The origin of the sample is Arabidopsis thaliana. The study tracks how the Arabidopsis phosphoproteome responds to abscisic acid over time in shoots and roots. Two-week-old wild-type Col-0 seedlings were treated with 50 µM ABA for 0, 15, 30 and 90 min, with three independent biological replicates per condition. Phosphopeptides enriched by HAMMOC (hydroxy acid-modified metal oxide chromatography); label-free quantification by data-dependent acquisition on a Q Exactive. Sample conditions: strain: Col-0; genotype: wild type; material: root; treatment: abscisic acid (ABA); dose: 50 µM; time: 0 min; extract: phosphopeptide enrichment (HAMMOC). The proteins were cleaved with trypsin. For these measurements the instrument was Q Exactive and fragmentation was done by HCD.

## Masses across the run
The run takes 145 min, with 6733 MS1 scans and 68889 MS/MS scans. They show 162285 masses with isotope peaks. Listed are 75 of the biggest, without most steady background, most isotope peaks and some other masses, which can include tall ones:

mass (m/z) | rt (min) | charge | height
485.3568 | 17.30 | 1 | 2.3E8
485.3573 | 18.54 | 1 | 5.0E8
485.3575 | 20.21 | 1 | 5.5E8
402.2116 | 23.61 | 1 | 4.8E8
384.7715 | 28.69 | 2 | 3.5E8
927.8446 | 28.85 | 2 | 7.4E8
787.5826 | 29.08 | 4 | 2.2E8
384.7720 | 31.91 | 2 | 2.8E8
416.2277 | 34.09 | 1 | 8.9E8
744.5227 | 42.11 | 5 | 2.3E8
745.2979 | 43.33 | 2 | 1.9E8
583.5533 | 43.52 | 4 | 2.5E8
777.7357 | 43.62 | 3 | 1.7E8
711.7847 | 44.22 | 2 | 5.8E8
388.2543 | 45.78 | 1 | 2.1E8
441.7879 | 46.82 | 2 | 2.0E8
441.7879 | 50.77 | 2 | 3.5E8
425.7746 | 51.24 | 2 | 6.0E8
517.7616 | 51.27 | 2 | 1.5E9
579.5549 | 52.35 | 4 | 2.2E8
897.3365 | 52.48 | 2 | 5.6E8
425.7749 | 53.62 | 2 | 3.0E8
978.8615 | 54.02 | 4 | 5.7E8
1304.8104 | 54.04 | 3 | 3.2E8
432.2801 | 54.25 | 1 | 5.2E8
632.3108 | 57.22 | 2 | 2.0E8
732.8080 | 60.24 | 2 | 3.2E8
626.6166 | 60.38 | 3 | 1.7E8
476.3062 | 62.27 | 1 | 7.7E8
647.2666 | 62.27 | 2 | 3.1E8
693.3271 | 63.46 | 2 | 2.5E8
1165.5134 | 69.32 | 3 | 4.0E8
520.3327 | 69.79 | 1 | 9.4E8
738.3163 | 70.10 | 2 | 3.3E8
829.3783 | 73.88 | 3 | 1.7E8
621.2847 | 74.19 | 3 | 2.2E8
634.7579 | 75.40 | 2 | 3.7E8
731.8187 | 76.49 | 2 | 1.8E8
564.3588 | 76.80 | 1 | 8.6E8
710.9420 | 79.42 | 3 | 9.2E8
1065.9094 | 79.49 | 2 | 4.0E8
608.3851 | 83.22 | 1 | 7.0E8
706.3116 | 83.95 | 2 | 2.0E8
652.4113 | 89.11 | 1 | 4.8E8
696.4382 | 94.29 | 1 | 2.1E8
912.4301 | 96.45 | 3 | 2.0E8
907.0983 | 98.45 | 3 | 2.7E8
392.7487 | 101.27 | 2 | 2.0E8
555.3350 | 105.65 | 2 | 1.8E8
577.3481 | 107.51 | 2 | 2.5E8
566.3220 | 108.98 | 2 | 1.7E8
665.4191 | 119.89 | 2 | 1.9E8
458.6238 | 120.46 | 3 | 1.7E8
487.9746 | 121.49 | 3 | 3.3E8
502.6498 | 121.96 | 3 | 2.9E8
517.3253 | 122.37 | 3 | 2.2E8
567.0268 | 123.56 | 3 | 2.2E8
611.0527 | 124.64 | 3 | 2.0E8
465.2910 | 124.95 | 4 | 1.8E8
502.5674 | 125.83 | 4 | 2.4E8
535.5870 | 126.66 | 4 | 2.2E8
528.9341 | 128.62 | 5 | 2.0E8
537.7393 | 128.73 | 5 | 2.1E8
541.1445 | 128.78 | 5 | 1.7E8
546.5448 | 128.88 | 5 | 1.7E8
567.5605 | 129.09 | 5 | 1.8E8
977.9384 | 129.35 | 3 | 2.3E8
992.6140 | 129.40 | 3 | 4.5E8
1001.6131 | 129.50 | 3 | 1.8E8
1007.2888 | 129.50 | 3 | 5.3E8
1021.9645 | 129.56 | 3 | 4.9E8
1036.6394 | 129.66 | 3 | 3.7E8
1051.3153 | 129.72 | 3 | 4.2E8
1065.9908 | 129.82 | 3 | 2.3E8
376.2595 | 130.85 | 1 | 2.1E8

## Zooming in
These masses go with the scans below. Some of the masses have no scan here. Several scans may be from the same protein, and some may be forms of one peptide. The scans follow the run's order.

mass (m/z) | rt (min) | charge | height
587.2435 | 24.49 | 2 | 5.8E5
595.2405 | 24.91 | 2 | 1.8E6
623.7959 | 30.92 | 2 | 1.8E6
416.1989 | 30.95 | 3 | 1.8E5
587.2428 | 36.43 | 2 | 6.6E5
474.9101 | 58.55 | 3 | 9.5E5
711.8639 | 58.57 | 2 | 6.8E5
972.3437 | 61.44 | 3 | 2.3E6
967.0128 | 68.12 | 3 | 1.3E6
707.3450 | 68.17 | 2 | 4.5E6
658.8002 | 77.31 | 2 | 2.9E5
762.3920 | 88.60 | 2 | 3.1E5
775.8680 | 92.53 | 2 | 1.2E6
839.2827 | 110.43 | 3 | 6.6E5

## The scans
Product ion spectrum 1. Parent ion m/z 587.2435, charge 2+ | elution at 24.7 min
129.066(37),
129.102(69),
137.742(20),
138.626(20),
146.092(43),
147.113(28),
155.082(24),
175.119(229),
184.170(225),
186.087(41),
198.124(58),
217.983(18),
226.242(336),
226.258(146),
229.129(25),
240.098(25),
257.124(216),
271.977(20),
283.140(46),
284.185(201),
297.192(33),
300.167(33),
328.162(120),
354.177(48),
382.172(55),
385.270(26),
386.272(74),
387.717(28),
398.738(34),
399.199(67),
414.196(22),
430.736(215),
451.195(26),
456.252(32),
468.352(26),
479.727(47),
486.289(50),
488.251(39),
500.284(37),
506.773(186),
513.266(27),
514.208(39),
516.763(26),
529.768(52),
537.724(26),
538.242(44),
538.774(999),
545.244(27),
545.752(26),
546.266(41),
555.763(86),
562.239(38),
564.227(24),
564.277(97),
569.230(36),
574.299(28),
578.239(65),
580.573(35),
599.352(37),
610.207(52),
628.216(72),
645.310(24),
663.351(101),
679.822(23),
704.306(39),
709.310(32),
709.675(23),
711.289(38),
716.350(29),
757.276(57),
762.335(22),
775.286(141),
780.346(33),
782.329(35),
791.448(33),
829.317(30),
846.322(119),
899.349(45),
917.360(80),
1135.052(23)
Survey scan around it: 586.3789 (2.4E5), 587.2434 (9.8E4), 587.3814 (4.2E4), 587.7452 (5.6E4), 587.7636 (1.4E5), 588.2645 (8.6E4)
Peptide call: AGQAAFGNMC[Trioxidation]R [0.85]
Explained peaks: y1 175.12, y5 628.22, y6 775.29, y7 846.32, y8 917.36, b2 129.07, b3 257.12, b4 328.16, b5 399.20, b6 546.27, b3-NH3 240.10, b5-NH3 382.17, a3 229.13, a4 300.17, p-H2O++ 578.24

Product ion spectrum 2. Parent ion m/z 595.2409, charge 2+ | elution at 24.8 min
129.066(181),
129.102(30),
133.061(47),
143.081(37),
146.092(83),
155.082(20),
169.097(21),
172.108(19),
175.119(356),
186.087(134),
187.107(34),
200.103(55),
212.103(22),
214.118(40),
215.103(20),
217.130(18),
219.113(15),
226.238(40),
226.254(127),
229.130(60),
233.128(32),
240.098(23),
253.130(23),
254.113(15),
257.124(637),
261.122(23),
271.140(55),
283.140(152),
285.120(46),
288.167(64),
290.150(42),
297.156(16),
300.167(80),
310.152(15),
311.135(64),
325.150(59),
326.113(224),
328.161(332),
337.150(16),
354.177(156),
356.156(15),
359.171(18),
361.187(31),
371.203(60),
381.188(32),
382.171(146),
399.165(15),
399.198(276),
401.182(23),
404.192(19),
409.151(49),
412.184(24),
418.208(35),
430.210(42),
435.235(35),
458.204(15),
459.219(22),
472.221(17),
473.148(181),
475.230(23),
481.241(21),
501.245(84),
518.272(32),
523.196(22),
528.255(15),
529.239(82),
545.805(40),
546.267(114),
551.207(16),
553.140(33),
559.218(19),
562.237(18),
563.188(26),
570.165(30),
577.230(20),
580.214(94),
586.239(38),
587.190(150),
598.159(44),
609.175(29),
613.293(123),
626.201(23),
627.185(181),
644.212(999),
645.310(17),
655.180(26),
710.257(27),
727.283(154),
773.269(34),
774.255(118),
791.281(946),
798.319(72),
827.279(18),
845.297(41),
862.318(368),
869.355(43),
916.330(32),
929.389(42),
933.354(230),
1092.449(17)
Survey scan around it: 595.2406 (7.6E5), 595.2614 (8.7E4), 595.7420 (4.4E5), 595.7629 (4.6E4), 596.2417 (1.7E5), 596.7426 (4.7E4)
Compared with scan 1, this peptide measures about 15.99 Da heavier. Recurring here: scan 1's b2, b3, b4, b5, b6 and y1. Shifted by that mass: scan 1's y5 to 644.21, y6 to 791.28, y7 to 862.32, y8 to 933.35.
Peptide call: AGQAAFGNM[Oxidation]C[Trioxidation]R [0.90]
Explained peaks: y1 175.12, y2 326.11, y3 473.15, y4 587.19, y5 644.21, y6 791.28, y7 862.32, y8 933.35, b2 129.07, b3 257.12, b4 328.16, b5 399.20, b6 546.27, y3-CH4SO 409.15, y4-CH4SO 523.20, y4-NH3 570.17, y5-CH4SO 580.21, y5-NH3 627.19, y6-CH4SO 727.28, y6-NH3 774.26, y7-CH4SO 798.32, y7-NH3 845.30, y8-CH4SO 869.36, y8-NH3 916.33, y10-NH3++ 551.21, b3-NH3 240.10, b4-H2O 310.15, b4-NH3 311.14, b5-H2O 381.19, b5-NH3 382.17, b6-H2O 528.26, b6-NH3 529.24, a3 229.13, a4 300.17, a5 371.20, a6 518.27, p-H2O++ 586.24, AA internal 143.08, QA-CO internal 172.11, GQ internal 186.09, QA internal 200.10, AF internal 219.11, QAA internal 271.14, AAF internal 290.15, QAAF internal 418.21

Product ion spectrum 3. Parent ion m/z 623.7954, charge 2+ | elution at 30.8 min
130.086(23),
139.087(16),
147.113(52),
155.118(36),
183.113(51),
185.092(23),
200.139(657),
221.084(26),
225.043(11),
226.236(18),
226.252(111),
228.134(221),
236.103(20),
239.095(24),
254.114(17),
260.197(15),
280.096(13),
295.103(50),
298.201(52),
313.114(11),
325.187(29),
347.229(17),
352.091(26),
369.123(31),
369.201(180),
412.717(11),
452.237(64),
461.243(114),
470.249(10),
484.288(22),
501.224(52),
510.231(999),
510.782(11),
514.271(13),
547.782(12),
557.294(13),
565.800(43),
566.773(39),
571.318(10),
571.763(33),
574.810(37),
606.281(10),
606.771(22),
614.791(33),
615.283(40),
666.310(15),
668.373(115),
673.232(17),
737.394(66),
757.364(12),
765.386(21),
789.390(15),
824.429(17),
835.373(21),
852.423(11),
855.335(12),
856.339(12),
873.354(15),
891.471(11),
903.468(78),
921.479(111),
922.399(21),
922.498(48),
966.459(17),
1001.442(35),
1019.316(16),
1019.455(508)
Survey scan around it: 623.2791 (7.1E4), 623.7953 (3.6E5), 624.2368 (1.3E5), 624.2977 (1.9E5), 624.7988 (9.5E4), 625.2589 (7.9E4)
Peptide call: NLPSS[Phospho]PSHSIK [0.99]
Explained peaks: y1 147.11, y2 260.20, y3 347.23, y4 484.29, y5 571.32, y6 668.37, y7 835.37, y8 922.40, y9 1019.46, y9++ 510.23, y10++ 566.77, b2 228.13, b3 325.19, y1-NH3 130.09, y7-H3PO4 737.39, y7-H3PO4++ 369.20, y8-H3PO4 824.43, y8-H3PO4++ 412.72, y9-H3PO4 921.48, y9-H2O 1001.44, y9-H3PO4++ 461.24, y9-H2O++ 501.22, a2 200.14, p-H3PO4++ 574.81, p-H2O++ 614.79, p-NH3++ 615.28, PS internal 185.09, PSS[Phospho] internal 352.09, PSS[Phospho]PSH internal 673.23

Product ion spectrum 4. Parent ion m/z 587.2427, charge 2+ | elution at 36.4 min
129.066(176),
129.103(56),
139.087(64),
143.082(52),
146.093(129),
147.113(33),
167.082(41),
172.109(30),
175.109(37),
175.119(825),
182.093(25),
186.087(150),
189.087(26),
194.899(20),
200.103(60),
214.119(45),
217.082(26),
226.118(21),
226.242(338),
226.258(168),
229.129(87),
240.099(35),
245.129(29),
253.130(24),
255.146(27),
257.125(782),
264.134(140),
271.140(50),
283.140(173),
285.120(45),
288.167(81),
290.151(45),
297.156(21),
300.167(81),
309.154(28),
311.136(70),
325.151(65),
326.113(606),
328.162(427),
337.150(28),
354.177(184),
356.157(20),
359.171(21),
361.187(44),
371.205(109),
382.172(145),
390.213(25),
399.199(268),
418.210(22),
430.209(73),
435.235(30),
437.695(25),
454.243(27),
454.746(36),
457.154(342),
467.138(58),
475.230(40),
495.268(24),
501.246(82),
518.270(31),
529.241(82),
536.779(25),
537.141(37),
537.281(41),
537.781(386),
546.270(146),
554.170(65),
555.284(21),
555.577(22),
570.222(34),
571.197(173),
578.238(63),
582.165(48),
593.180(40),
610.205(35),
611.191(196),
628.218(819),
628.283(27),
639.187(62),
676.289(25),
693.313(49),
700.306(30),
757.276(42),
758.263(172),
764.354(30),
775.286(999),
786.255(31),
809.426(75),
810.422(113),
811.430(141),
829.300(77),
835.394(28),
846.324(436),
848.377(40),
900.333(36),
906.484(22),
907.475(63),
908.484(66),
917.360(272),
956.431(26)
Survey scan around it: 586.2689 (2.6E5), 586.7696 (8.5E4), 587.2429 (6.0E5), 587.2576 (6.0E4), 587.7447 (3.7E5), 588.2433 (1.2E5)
The same precursor as scan 1, but 12 min later. Shared peaks include scan 1's b4, b5, b6, y1, y5, y6, y7 and y8.
Peptide call: AGQAAFGNMC[Trioxidation]R [0.90]
Explained peaks: y1 175.12, y2 326.11, y3 457.15, y4 571.20, y5 628.22, y6 775.29, y7 846.32, y8 917.36, b2 129.07, b3 257.13, b4 328.16, b5 399.20, b6 546.27, b9 848.38, y4-NH3 554.17, y5-NH3 611.19, y6-NH3 758.26, y7-NH3 829.30, y8-NH3 900.33, b3-NH3 240.10, b4-NH3 311.14, b5-NH3 382.17, b6-NH3 529.24, b8-NH3 700.31, a3 229.13, a4 300.17, a5 371.21, a6 518.27, p-H2O++ 578.24, AA internal 143.08, QA-CO internal 172.11, GQ internal 186.09, QA internal 200.10, QAA internal 271.14, AAF internal 290.15, QAAF internal 418.21

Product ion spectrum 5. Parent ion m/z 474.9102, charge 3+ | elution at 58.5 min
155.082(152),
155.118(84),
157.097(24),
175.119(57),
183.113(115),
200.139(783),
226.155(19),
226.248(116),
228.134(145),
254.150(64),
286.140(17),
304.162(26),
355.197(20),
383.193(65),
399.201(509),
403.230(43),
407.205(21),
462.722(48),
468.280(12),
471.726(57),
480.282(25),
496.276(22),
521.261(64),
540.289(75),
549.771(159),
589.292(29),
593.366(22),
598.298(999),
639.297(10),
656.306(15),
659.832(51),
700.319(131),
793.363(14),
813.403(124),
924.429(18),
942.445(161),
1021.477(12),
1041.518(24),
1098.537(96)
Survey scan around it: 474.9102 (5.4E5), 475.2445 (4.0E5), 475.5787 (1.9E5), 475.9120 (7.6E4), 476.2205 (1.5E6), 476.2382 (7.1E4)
Peptide call: NLPGVELC[Carbamidomethyl]HVER [0.99]
Explained peaks: y1 175.12, y2 304.16, y3 403.23, y4 540.29, y5 700.32, y6 813.40, y6++ 407.21, y7 942.45, y7++ 471.73, y8 1041.52, y8++ 521.26, y9 1098.54, y9++ 549.77, y10++ 598.30, y10+++ 399.20, b2 228.13, y7-H2O 924.43, y7-H2O++ 462.72, y10-H2O++ 589.29, a2 200.14, PG internal 155.08, GV internal 157.10, PGV internal 254.15, GVE internal 286.14, PGVE internal 383.19, PGVEL internal 496.28, PGVELC[Carbamidomethyl] internal 656.31

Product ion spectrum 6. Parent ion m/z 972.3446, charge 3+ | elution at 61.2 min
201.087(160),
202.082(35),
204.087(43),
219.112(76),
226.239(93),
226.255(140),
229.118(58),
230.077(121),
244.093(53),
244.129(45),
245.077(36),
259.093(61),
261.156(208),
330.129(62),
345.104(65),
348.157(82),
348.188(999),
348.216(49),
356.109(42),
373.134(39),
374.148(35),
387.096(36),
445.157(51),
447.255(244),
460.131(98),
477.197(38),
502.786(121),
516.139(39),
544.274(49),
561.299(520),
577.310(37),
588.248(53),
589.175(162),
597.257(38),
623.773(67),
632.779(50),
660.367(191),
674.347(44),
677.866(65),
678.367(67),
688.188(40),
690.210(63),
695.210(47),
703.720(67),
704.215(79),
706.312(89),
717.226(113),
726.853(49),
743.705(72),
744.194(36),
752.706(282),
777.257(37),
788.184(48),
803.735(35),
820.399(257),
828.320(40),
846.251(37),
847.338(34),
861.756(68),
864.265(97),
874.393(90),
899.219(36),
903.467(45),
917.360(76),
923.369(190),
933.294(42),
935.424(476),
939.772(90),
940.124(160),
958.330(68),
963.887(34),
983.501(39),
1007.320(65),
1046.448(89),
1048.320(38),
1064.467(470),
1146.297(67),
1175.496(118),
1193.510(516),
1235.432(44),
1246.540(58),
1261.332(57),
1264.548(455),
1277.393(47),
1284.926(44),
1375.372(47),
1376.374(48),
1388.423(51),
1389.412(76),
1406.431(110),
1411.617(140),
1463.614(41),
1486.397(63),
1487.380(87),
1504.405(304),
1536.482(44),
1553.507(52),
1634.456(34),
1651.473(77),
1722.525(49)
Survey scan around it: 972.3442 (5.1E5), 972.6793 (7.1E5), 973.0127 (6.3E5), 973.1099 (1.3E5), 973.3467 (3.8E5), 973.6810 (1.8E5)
Peptide call: DNDDEQM[Oxidation]S[Phospho]DDNEFAEEDC[Carbamidomethyl]VNVSNK [0.99]
Explained peaks: y2 261.16, y3 348.19, y4 447.26, y5 561.30, y6 660.37, y7 820.40, y8 935.42, y9 1064.47, y10 1193.51, y10++ 597.26, y11 1264.55, y11++ 632.78, y12 1411.62, y12++ 706.31, b2 230.08, b3 345.10, b4 460.13, b5 589.18, b6 717.23, b7 864.27, b9 1146.30, b11 1375.37, b12 1504.41, b13 1651.47, b14 1722.53, y2-NH3 244.13, y5-NH3 544.27, y9-H2O 1046.45, y10-H2O 1175.50, y10-H2O++ 588.25, y11-H2O 1246.54, y11-H2O++ 623.77, b7-H2O 846.25, b8-H3PO4 933.29, b9-H3PO4 1048.32, b11-H3PO4 1277.39, b12-H3PO4 1406.43, b12-H2O 1486.40, b12-NH3 1487.38, b13-H3PO4 1553.51, b13-NH3 1634.46, a2 202.08, AE internal 201.09, FA internal 219.11, NE internal 244.09, DE internal 245.08, EE internal 259.09, AEE internal 330.13, EFA internal 348.16, DEQ internal 373.13, C[Carbamidomethyl]VN internal 374.15, AEED internal 445.16, EFAE internal 477.20, b11 13C 1376.37

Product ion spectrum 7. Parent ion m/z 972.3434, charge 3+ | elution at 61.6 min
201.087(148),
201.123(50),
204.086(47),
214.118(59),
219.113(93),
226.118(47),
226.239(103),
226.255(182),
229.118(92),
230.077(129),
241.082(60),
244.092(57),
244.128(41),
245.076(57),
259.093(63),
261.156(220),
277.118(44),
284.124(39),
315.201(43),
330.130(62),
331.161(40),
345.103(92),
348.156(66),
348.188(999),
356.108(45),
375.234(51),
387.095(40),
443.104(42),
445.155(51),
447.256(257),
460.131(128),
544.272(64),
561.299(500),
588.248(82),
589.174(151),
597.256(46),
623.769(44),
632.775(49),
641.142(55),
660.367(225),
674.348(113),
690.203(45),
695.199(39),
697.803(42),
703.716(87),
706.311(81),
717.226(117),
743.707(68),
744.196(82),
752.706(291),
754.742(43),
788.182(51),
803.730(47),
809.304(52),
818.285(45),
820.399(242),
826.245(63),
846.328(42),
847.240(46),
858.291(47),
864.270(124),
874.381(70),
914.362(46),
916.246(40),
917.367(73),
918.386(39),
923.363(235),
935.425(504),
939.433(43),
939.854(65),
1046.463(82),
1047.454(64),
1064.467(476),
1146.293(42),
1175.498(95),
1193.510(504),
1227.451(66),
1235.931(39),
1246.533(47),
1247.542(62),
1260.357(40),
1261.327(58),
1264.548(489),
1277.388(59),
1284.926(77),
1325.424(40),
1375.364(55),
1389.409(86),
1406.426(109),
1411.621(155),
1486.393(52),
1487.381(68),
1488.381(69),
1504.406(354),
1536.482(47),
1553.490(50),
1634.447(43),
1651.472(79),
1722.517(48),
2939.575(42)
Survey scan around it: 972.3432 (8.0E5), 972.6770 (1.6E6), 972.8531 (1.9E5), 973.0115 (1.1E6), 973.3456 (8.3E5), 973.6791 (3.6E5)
Same precursor as scan 6 and at about the same time. Recurring here: that scan's y8, y9, y10, y10++, y11, y11++, y12 and y12++.
Peptide call: DNDDEQM[Oxidation]S[Phospho]DDNEFAEEDC[Carbamidomethyl]VNVSNK [0.99]
Explained peaks: y2 261.16, y3 348.19, y4 447.26, y5 561.30, y6 660.37, y7 820.40, y8 935.43, y9 1064.47, y10 1193.51, y10++ 597.26, y11 1264.55, y11++ 632.78, y12 1411.62, y12++ 706.31, b2 230.08, b3 345.10, b4 460.13, b5 589.17, b6 717.23, b7 864.27, b9 1146.29, b10 1261.33, b11 1375.36, b12 1504.41, b13 1651.47, b14 1722.52, y2-NH3 244.13, y3-NH3 331.16, y5-NH3 544.27, y9-H2O 1046.46, y10-H2O 1175.50, y10-H2O++ 588.25, y11-H2O 1246.53, y11-H2O++ 623.77, y12-NH3++ 697.80, b4-NH3 443.10, b7-NH3 847.24, b11-H3PO4 1277.39, b12-H3PO4 1406.43, b12-H2O 1486.39, b12-NH3 1487.38, b13-H3PO4 1553.49, b13-NH3 1634.45, AE internal 201.09, VN internal 214.12, FA internal 219.11, EE-H2O internal 241.08, NE internal 244.09, DE internal 245.08, EE internal 259.09, EF internal 277.12, AEE internal 330.13, EFA internal 348.16, AEED internal 445.16, y11-H2O 13C 1247.54, b12-NH3 13C 1488.38

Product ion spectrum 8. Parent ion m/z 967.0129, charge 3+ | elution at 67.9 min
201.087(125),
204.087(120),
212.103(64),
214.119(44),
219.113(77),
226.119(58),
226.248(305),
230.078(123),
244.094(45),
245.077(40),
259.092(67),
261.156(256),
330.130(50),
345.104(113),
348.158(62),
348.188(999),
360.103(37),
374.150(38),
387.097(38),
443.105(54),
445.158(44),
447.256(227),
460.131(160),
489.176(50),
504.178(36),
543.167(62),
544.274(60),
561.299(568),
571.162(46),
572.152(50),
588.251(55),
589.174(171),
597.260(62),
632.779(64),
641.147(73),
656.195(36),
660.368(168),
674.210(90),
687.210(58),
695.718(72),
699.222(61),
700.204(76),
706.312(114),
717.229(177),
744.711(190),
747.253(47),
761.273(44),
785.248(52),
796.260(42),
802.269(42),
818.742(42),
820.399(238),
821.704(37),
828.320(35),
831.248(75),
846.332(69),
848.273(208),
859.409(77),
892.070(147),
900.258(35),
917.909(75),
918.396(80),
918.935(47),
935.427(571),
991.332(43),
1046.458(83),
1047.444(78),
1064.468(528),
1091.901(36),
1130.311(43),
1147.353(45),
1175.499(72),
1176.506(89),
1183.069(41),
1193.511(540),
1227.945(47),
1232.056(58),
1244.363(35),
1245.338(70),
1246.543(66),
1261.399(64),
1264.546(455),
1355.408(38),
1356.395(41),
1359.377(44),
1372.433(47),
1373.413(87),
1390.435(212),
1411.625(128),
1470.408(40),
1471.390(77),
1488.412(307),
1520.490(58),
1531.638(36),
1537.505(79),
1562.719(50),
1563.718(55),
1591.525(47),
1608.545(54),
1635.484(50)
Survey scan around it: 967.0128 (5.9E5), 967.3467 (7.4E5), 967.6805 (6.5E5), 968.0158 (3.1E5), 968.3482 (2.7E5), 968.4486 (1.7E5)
Compared with scan 7, this peptide measures about 15.99 Da lighter. The peaks in common include that scan's y8, y9, y10, y10++, y11, y11++, y12 and y12++. Moved by the same mass: scan 7's b7 to 848.27, b11 to 1359.38, b12 to 1488.41, b13 to 1635.48.
Peptide call: DNDDEQMS[Phospho]DDNEFAEEDC[Carbamidomethyl]VNVSNK [0.99]
Explained peaks: y2 261.16, y3 348.19, y4 447.26, y5 561.30, y6 660.37, y7 820.40, y8 935.43, y9 1064.47, y10 1193.51, y10++ 597.26, y11 1264.55, y11++ 632.78, y12 1411.63, y12++ 706.31, y18++ 1091.90, b2 230.08, b3 345.10, b4 460.13, b5 589.17, b6 717.23, b7 848.27, b11 1359.38, b12 1488.41, b13 1635.48, y5-NH3 544.27, y8-NH3 918.40, y9-H2O 1046.46, y9-NH3 1047.44, y10-H2O 1175.50, y10-H2O++ 588.25, y11-H2O 1246.54, b4-NH3 443.11, b5-H2O 571.16, b5-NH3 572.15, b6-H2O 699.22, b6-NH3 700.20, b7-NH3 831.25, b10-H3PO4 1147.35, b11-H3PO4 1261.40, b12-H3PO4 1390.44, b12-H2O 1470.41, b12-NH3 1471.39, b13-H3PO4 1537.51, b14-H3PO4 1608.55, AE internal 201.09, VN internal 214.12, FA internal 219.11, NE internal 244.09, DE internal 245.08, EE internal 259.09, AEE internal 330.13, EFA internal 348.16, DDE internal 360.10, C[Carbamidomethyl]VN internal 374.15, AEED internal 445.16, DC[Carbamidomethyl]VN internal 489.18, DEQM internal 504.18, y10-H2O 13C 1176.51

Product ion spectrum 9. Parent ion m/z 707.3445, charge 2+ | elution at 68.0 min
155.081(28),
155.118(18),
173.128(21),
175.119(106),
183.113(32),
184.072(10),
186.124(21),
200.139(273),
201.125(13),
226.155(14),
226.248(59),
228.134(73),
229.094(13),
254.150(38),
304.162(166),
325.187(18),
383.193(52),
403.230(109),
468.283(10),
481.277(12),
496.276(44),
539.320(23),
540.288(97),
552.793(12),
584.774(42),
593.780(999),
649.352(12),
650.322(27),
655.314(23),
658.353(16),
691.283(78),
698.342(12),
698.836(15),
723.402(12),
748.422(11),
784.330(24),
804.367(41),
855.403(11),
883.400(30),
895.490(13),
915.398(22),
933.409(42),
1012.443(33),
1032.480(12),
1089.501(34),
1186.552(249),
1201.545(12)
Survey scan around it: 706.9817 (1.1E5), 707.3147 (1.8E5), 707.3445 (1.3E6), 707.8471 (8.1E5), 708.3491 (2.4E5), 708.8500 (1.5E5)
Relative to scan 5, the neutral mass is about 9.03 Da lighter. Shared peaks include scan 5's b2, y1, y2, y3 and y4. Moved by the same mass: scan 5's y5 to 691.28, y6 to 804.37, y7 to 933.41, y8 to 1032.48, y9 to 1089.50.
Peptide call: NLPGVELC[Trioxidation]HVER [0.90]
Explained peaks: y1 175.12, y2 304.16, y3 403.23, y4 540.29, y5 691.28, y6 804.37, y7 933.41, y8 1032.48, y9 1089.50, y10 1186.55, y10++ 593.78, y11++ 650.32, b2 228.13, b3 325.19, b5 481.28, b7 723.40, y7-H2O 915.40, y10-H2O++ 584.77, a2 200.14, p-H2O++ 698.34, p-NH3++ 698.84, PG internal 155.08, PGV internal 254.15, PGVE internal 383.19, PGVEL internal 496.28

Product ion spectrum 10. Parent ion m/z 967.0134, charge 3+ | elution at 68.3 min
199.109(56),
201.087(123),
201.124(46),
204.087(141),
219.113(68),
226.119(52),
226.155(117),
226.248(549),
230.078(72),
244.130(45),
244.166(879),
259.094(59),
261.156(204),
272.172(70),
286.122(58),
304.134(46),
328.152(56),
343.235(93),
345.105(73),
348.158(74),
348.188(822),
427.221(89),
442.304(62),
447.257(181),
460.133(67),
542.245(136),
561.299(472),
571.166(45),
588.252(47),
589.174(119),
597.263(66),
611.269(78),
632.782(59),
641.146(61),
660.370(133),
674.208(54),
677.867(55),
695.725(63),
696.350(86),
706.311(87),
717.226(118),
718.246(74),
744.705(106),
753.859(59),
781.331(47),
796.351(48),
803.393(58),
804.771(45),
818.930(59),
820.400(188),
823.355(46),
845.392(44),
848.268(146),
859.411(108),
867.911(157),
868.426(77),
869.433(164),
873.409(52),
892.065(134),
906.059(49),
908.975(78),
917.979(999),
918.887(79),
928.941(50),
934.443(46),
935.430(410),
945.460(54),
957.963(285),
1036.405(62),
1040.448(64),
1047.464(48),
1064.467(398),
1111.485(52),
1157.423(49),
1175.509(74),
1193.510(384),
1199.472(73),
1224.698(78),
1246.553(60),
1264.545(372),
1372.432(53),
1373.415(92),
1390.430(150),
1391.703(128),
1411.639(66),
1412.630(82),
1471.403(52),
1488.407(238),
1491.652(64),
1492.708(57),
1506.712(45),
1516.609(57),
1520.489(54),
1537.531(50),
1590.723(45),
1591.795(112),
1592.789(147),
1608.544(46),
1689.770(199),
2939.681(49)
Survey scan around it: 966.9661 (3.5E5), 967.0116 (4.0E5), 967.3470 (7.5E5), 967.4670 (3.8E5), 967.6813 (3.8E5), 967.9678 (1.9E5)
The same precursor as scan 8 and at about the same time. The peaks in common include scan 8's y7, y8, y9, y10, y10++, y11, y11++ and y12++.
Peptide call: DNDDEQMS[Phospho]DDNEFAEEDC[Carbamidomethyl]VNVSNK [0.99]
Explained peaks: y2 261.16, y3 348.19, y4 447.26, y5 561.30, y6 660.37, y7 820.40, y8 935.43, y9 1064.47, y10 1193.51, y10++ 597.26, y11 1264.55, y11++ 632.78, y12++ 706.31, b2 230.08, b3 345.11, b4 460.13, b5 589.17, b6 717.23, b7 848.27, b12 1488.41, y2-NH3 244.13, y10-H2O 1175.51, y10-H2O++ 588.25, y11-H2O 1246.55, b5-H2O 571.17, b12-H3PO4 1390.43, b12-NH3 1471.40, b14-H3PO4 1608.54, AE internal 201.09, FA internal 219.11, EE internal 259.09, EFA internal 348.16

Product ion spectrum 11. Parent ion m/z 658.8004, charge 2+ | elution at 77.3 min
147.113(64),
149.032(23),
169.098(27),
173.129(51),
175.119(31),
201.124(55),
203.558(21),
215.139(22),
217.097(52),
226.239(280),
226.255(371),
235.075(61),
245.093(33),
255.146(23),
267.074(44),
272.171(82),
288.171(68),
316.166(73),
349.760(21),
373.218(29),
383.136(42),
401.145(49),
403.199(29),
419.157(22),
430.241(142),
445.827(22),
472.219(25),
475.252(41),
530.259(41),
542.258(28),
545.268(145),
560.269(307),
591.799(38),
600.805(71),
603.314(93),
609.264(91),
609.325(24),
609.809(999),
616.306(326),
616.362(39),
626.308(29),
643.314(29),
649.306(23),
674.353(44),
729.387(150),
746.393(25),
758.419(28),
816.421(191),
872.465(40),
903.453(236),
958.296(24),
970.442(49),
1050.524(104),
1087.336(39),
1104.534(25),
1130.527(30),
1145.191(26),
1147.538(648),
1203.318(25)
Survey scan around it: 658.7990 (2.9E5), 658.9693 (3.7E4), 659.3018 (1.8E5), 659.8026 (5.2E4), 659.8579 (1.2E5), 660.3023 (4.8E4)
Peptide call: VS[Phospho]FSSLADGTPR [0.99]
Explained peaks: y1 175.12, y2 272.17, y3 373.22, y4 430.24, y5 545.27, y6 616.31, y7 729.39, y8 816.42, y9 903.45, y10 1050.52, y11++ 609.26, b2 267.07, y2-NH3 255.15, y11-H3PO4++ 560.27, b2-H3PO4 169.10, b3-H3PO4 316.17, b4-H3PO4 403.20, b6-H3PO4 603.31, b7-H3PO4 674.35, p-H3PO4++ 609.81, SL-CO internal 173.13, SL internal 201.12

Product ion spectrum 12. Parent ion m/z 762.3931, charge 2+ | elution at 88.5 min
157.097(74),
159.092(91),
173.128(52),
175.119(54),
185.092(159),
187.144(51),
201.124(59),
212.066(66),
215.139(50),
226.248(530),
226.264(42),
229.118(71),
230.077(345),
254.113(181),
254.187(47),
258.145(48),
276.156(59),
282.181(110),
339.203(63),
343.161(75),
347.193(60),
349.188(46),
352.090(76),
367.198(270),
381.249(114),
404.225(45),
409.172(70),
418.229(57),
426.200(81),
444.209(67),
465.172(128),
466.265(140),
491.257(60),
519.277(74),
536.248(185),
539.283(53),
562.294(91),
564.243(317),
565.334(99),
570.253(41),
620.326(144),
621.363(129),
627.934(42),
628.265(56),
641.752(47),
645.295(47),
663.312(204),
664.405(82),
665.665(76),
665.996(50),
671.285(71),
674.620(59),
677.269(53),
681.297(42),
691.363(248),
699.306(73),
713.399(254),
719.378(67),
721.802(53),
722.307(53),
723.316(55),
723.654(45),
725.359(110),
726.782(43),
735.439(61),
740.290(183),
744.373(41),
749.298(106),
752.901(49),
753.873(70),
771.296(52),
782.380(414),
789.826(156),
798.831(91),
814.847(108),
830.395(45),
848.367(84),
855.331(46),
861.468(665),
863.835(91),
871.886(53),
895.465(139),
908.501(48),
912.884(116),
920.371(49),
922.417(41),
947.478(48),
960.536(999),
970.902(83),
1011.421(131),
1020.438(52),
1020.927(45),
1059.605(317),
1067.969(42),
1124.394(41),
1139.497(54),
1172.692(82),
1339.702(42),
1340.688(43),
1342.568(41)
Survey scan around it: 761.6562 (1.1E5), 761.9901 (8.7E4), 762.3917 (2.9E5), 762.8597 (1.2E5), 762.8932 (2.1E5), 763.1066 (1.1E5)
Peptide call: SPS[Phospho]LVVVAATTAAEK [0.95]
Explained peaks: y2 276.16, y3 347.19, y4 418.23, y5 519.28, y6 620.33, y7 691.36, y9 861.47, y10 960.54, y11 1059.61, y12 1172.69, b2 185.09, b3 352.09, b4 465.17, b5 564.24, b6 663.31, y2-H2O 258.15, y13-H3PO4++ 621.36, b3-H3PO4 254.11, b4-H3PO4 367.20, b5-H3PO4 466.27, b6-H3PO4 565.33, b7-H3PO4 664.41, b7-H2O 744.37, b8-H3PO4 735.44, a2 157.10, a5 536.25, p-H3PO4++ 713.40, p-NH3++ 753.87

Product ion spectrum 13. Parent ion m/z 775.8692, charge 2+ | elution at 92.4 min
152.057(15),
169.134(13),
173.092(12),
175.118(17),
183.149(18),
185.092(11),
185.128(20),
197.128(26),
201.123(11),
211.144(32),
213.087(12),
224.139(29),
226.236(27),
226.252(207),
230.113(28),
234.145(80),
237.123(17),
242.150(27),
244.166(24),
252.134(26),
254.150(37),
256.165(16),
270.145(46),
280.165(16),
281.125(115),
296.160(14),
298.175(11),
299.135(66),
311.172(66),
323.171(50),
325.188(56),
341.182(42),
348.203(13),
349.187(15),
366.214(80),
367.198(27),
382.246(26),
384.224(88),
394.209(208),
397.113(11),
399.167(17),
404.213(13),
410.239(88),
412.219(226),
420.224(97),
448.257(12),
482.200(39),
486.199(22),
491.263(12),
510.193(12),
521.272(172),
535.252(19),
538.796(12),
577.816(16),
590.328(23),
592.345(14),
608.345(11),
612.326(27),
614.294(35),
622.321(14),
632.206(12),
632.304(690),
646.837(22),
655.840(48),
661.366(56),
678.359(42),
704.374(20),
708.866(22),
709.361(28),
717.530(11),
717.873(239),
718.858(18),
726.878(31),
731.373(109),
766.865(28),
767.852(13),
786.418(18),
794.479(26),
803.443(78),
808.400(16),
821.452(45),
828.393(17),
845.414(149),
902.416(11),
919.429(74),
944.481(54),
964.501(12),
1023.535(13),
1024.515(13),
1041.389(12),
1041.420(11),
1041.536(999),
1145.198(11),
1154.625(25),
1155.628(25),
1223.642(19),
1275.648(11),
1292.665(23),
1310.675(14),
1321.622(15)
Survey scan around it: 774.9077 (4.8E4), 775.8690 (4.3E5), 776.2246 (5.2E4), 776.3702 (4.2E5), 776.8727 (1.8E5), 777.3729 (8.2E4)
Peptide call: AASS[Phospho]LPVNVPDWSK [0.99]
Explained peaks: y2 234.15, y3 420.22, y4 535.25, y5 632.30, y6 731.37, y7 845.41, y8 944.48, y9 1041.54, y9++ 521.27, y10 1154.63, y10++ 577.82, y11 1321.62, b3 230.11, b4 397.11, b5 510.19, b9 919.43, y5-H2O 614.29, y7-NH3 828.39, y9-H2O 1023.54, y9-NH3 1024.52, y11-H3PO4 1223.64, y11-H3PO4++ 612.33, y12-H3PO4 1310.68, y12-H3PO4++ 655.84, b4-H3PO4 299.14, b5-H3PO4 412.22, b7-H3PO4 608.35, b9-H3PO4 821.45, a5 482.20, p-H3PO4++ 726.88, p-H2O++ 766.87, PV-CO internal 169.13, LP-CO internal 183.15, PD-CO internal 185.09, PV internal 197.13, LP internal 211.14, PD internal 213.09, PVN internal 311.17, PDW internal 399.17, PVNV internal 410.24, PDWS internal 486.20, PVNVPD internal 622.32, y10 13C 1155.63

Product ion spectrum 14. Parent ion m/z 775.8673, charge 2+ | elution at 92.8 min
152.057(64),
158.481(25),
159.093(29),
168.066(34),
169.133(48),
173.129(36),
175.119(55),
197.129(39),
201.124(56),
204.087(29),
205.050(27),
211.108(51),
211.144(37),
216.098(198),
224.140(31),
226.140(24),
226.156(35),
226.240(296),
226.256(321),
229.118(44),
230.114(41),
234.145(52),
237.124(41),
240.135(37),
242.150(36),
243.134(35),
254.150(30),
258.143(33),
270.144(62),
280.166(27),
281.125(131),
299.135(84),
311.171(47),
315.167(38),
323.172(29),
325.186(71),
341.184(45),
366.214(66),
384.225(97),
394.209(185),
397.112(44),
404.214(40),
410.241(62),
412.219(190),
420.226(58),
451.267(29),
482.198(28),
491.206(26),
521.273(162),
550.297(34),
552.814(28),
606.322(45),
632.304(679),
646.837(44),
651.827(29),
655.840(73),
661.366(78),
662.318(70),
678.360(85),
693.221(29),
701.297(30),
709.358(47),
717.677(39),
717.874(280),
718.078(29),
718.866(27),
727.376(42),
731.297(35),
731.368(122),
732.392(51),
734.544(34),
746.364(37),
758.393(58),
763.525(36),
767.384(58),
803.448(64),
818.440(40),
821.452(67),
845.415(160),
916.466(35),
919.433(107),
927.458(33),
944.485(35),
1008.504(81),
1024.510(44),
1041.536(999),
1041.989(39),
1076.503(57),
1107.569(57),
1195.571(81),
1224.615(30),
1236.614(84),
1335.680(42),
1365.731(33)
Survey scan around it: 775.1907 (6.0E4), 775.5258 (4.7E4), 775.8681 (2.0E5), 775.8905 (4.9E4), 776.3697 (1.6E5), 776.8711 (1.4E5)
Same precursor as scan 13 and at about the same time. Recurring here: scan 13's y2, y3, y5, y6, y7, y8, y9 and y9++.
Peptide call: AASS[Phospho]LPVNVPDWSK [0.95]; else AAS[Phospho]SLPVNVPDWSK [0.05]
Explained peaks for the leading candidate: y2 234.15, y3 420.23, y5 632.30, y6 731.37, y7 845.42, y8 944.49, y9 1041.54, y9++ 521.27, b3 230.11, b4 397.11, b9 919.43, y8-NH3 927.46, y9-NH3 1024.51, y12-H3PO4++ 655.84, b4-H3PO4 299.14, b5-H3PO4 412.22, b9-H3PO4 821.45, PVN internal 311.17, PVNV internal 410.24, immonium W 159.09

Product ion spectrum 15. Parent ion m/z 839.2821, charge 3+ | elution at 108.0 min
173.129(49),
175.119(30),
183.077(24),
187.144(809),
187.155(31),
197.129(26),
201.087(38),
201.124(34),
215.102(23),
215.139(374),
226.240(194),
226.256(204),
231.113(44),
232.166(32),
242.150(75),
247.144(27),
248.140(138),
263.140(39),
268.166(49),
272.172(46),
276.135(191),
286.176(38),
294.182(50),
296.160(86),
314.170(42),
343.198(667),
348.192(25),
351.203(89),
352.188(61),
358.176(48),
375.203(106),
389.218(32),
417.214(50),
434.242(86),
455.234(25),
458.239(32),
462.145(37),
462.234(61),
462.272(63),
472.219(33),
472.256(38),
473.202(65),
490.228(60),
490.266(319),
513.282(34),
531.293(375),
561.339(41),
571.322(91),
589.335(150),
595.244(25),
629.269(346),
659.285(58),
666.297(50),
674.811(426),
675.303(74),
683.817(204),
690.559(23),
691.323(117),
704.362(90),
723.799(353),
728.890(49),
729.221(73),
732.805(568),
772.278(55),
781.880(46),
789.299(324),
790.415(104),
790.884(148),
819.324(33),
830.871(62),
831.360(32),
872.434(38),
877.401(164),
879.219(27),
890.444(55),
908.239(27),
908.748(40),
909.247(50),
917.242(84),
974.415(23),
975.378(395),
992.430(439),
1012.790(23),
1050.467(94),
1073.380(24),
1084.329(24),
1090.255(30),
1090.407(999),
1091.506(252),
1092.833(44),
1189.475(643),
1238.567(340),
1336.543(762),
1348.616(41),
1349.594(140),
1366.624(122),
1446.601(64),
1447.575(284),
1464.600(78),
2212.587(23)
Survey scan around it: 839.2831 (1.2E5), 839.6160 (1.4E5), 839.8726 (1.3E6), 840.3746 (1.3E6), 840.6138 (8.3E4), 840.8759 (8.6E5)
Peptide call: no reliable match

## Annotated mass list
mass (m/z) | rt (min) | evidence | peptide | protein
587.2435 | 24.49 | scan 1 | AGQAAFGNMC[Trioxidation]R | RPL4D (or a close relative)
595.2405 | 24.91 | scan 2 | AGQAAFGNM[Oxidation]C[Trioxidation]R | RPL4D (or a close relative)
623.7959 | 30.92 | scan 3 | NLPSS[Phospho]PSHSIK | SAB
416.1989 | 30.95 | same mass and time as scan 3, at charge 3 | NLPSS[Phospho]PSHSIK | SAB
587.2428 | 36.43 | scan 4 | AGQAAFGNMC[Trioxidation]R | RPL4D (or a close relative)
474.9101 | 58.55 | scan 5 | NLPGVELC[Carbamidomethyl]HVER | RPL4D (or a close relative)
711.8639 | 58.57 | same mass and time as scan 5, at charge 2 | NLPGVELC[Carbamidomethyl]HVER | RPL4D (or a close relative)
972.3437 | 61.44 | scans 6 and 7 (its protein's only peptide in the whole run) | DNDDEQM[Oxidation]S[Phospho]DDNEFAEEDC[Carbamidomethyl]VNVSNK | CCT2 (rests on one peptide)
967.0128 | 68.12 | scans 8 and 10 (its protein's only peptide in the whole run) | DNDDEQMS[Phospho]DDNEFAEEDC[Carbamidomethyl]VNVSNK | CCT2 (rests on one peptide)
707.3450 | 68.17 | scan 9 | NLPGVELC[Trioxidation]HVER | RPL4D (or a close relative)
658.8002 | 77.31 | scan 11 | VS[Phospho]FSSLADGTPR | SAB
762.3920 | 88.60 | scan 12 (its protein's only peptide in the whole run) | SPS[Phospho]LVVVAATTAAEK | HO1 (rests on one peptide)
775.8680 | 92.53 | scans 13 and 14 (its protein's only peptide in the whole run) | AASS[Phospho]LPVNVPDWSK | hypothetical protein (A0A7G2FHQ5) (rests on one peptide)
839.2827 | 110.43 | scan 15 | unknown | -

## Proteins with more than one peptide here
- Scans 1, 2, 4, 5 and 9: 2 peptides of Large ribosomal subunit protein uL4y (RPL4D, P49691). These scans cover residues 93-103 and 230-241 of its 407 residues. Each could also come from a close relative.
- Scans 3 and 11: 2 peptides of Protein SABRE (SAB, Q6IMT1). These scans cover residues 652-663 and 1759-1769 of its 2603 residues.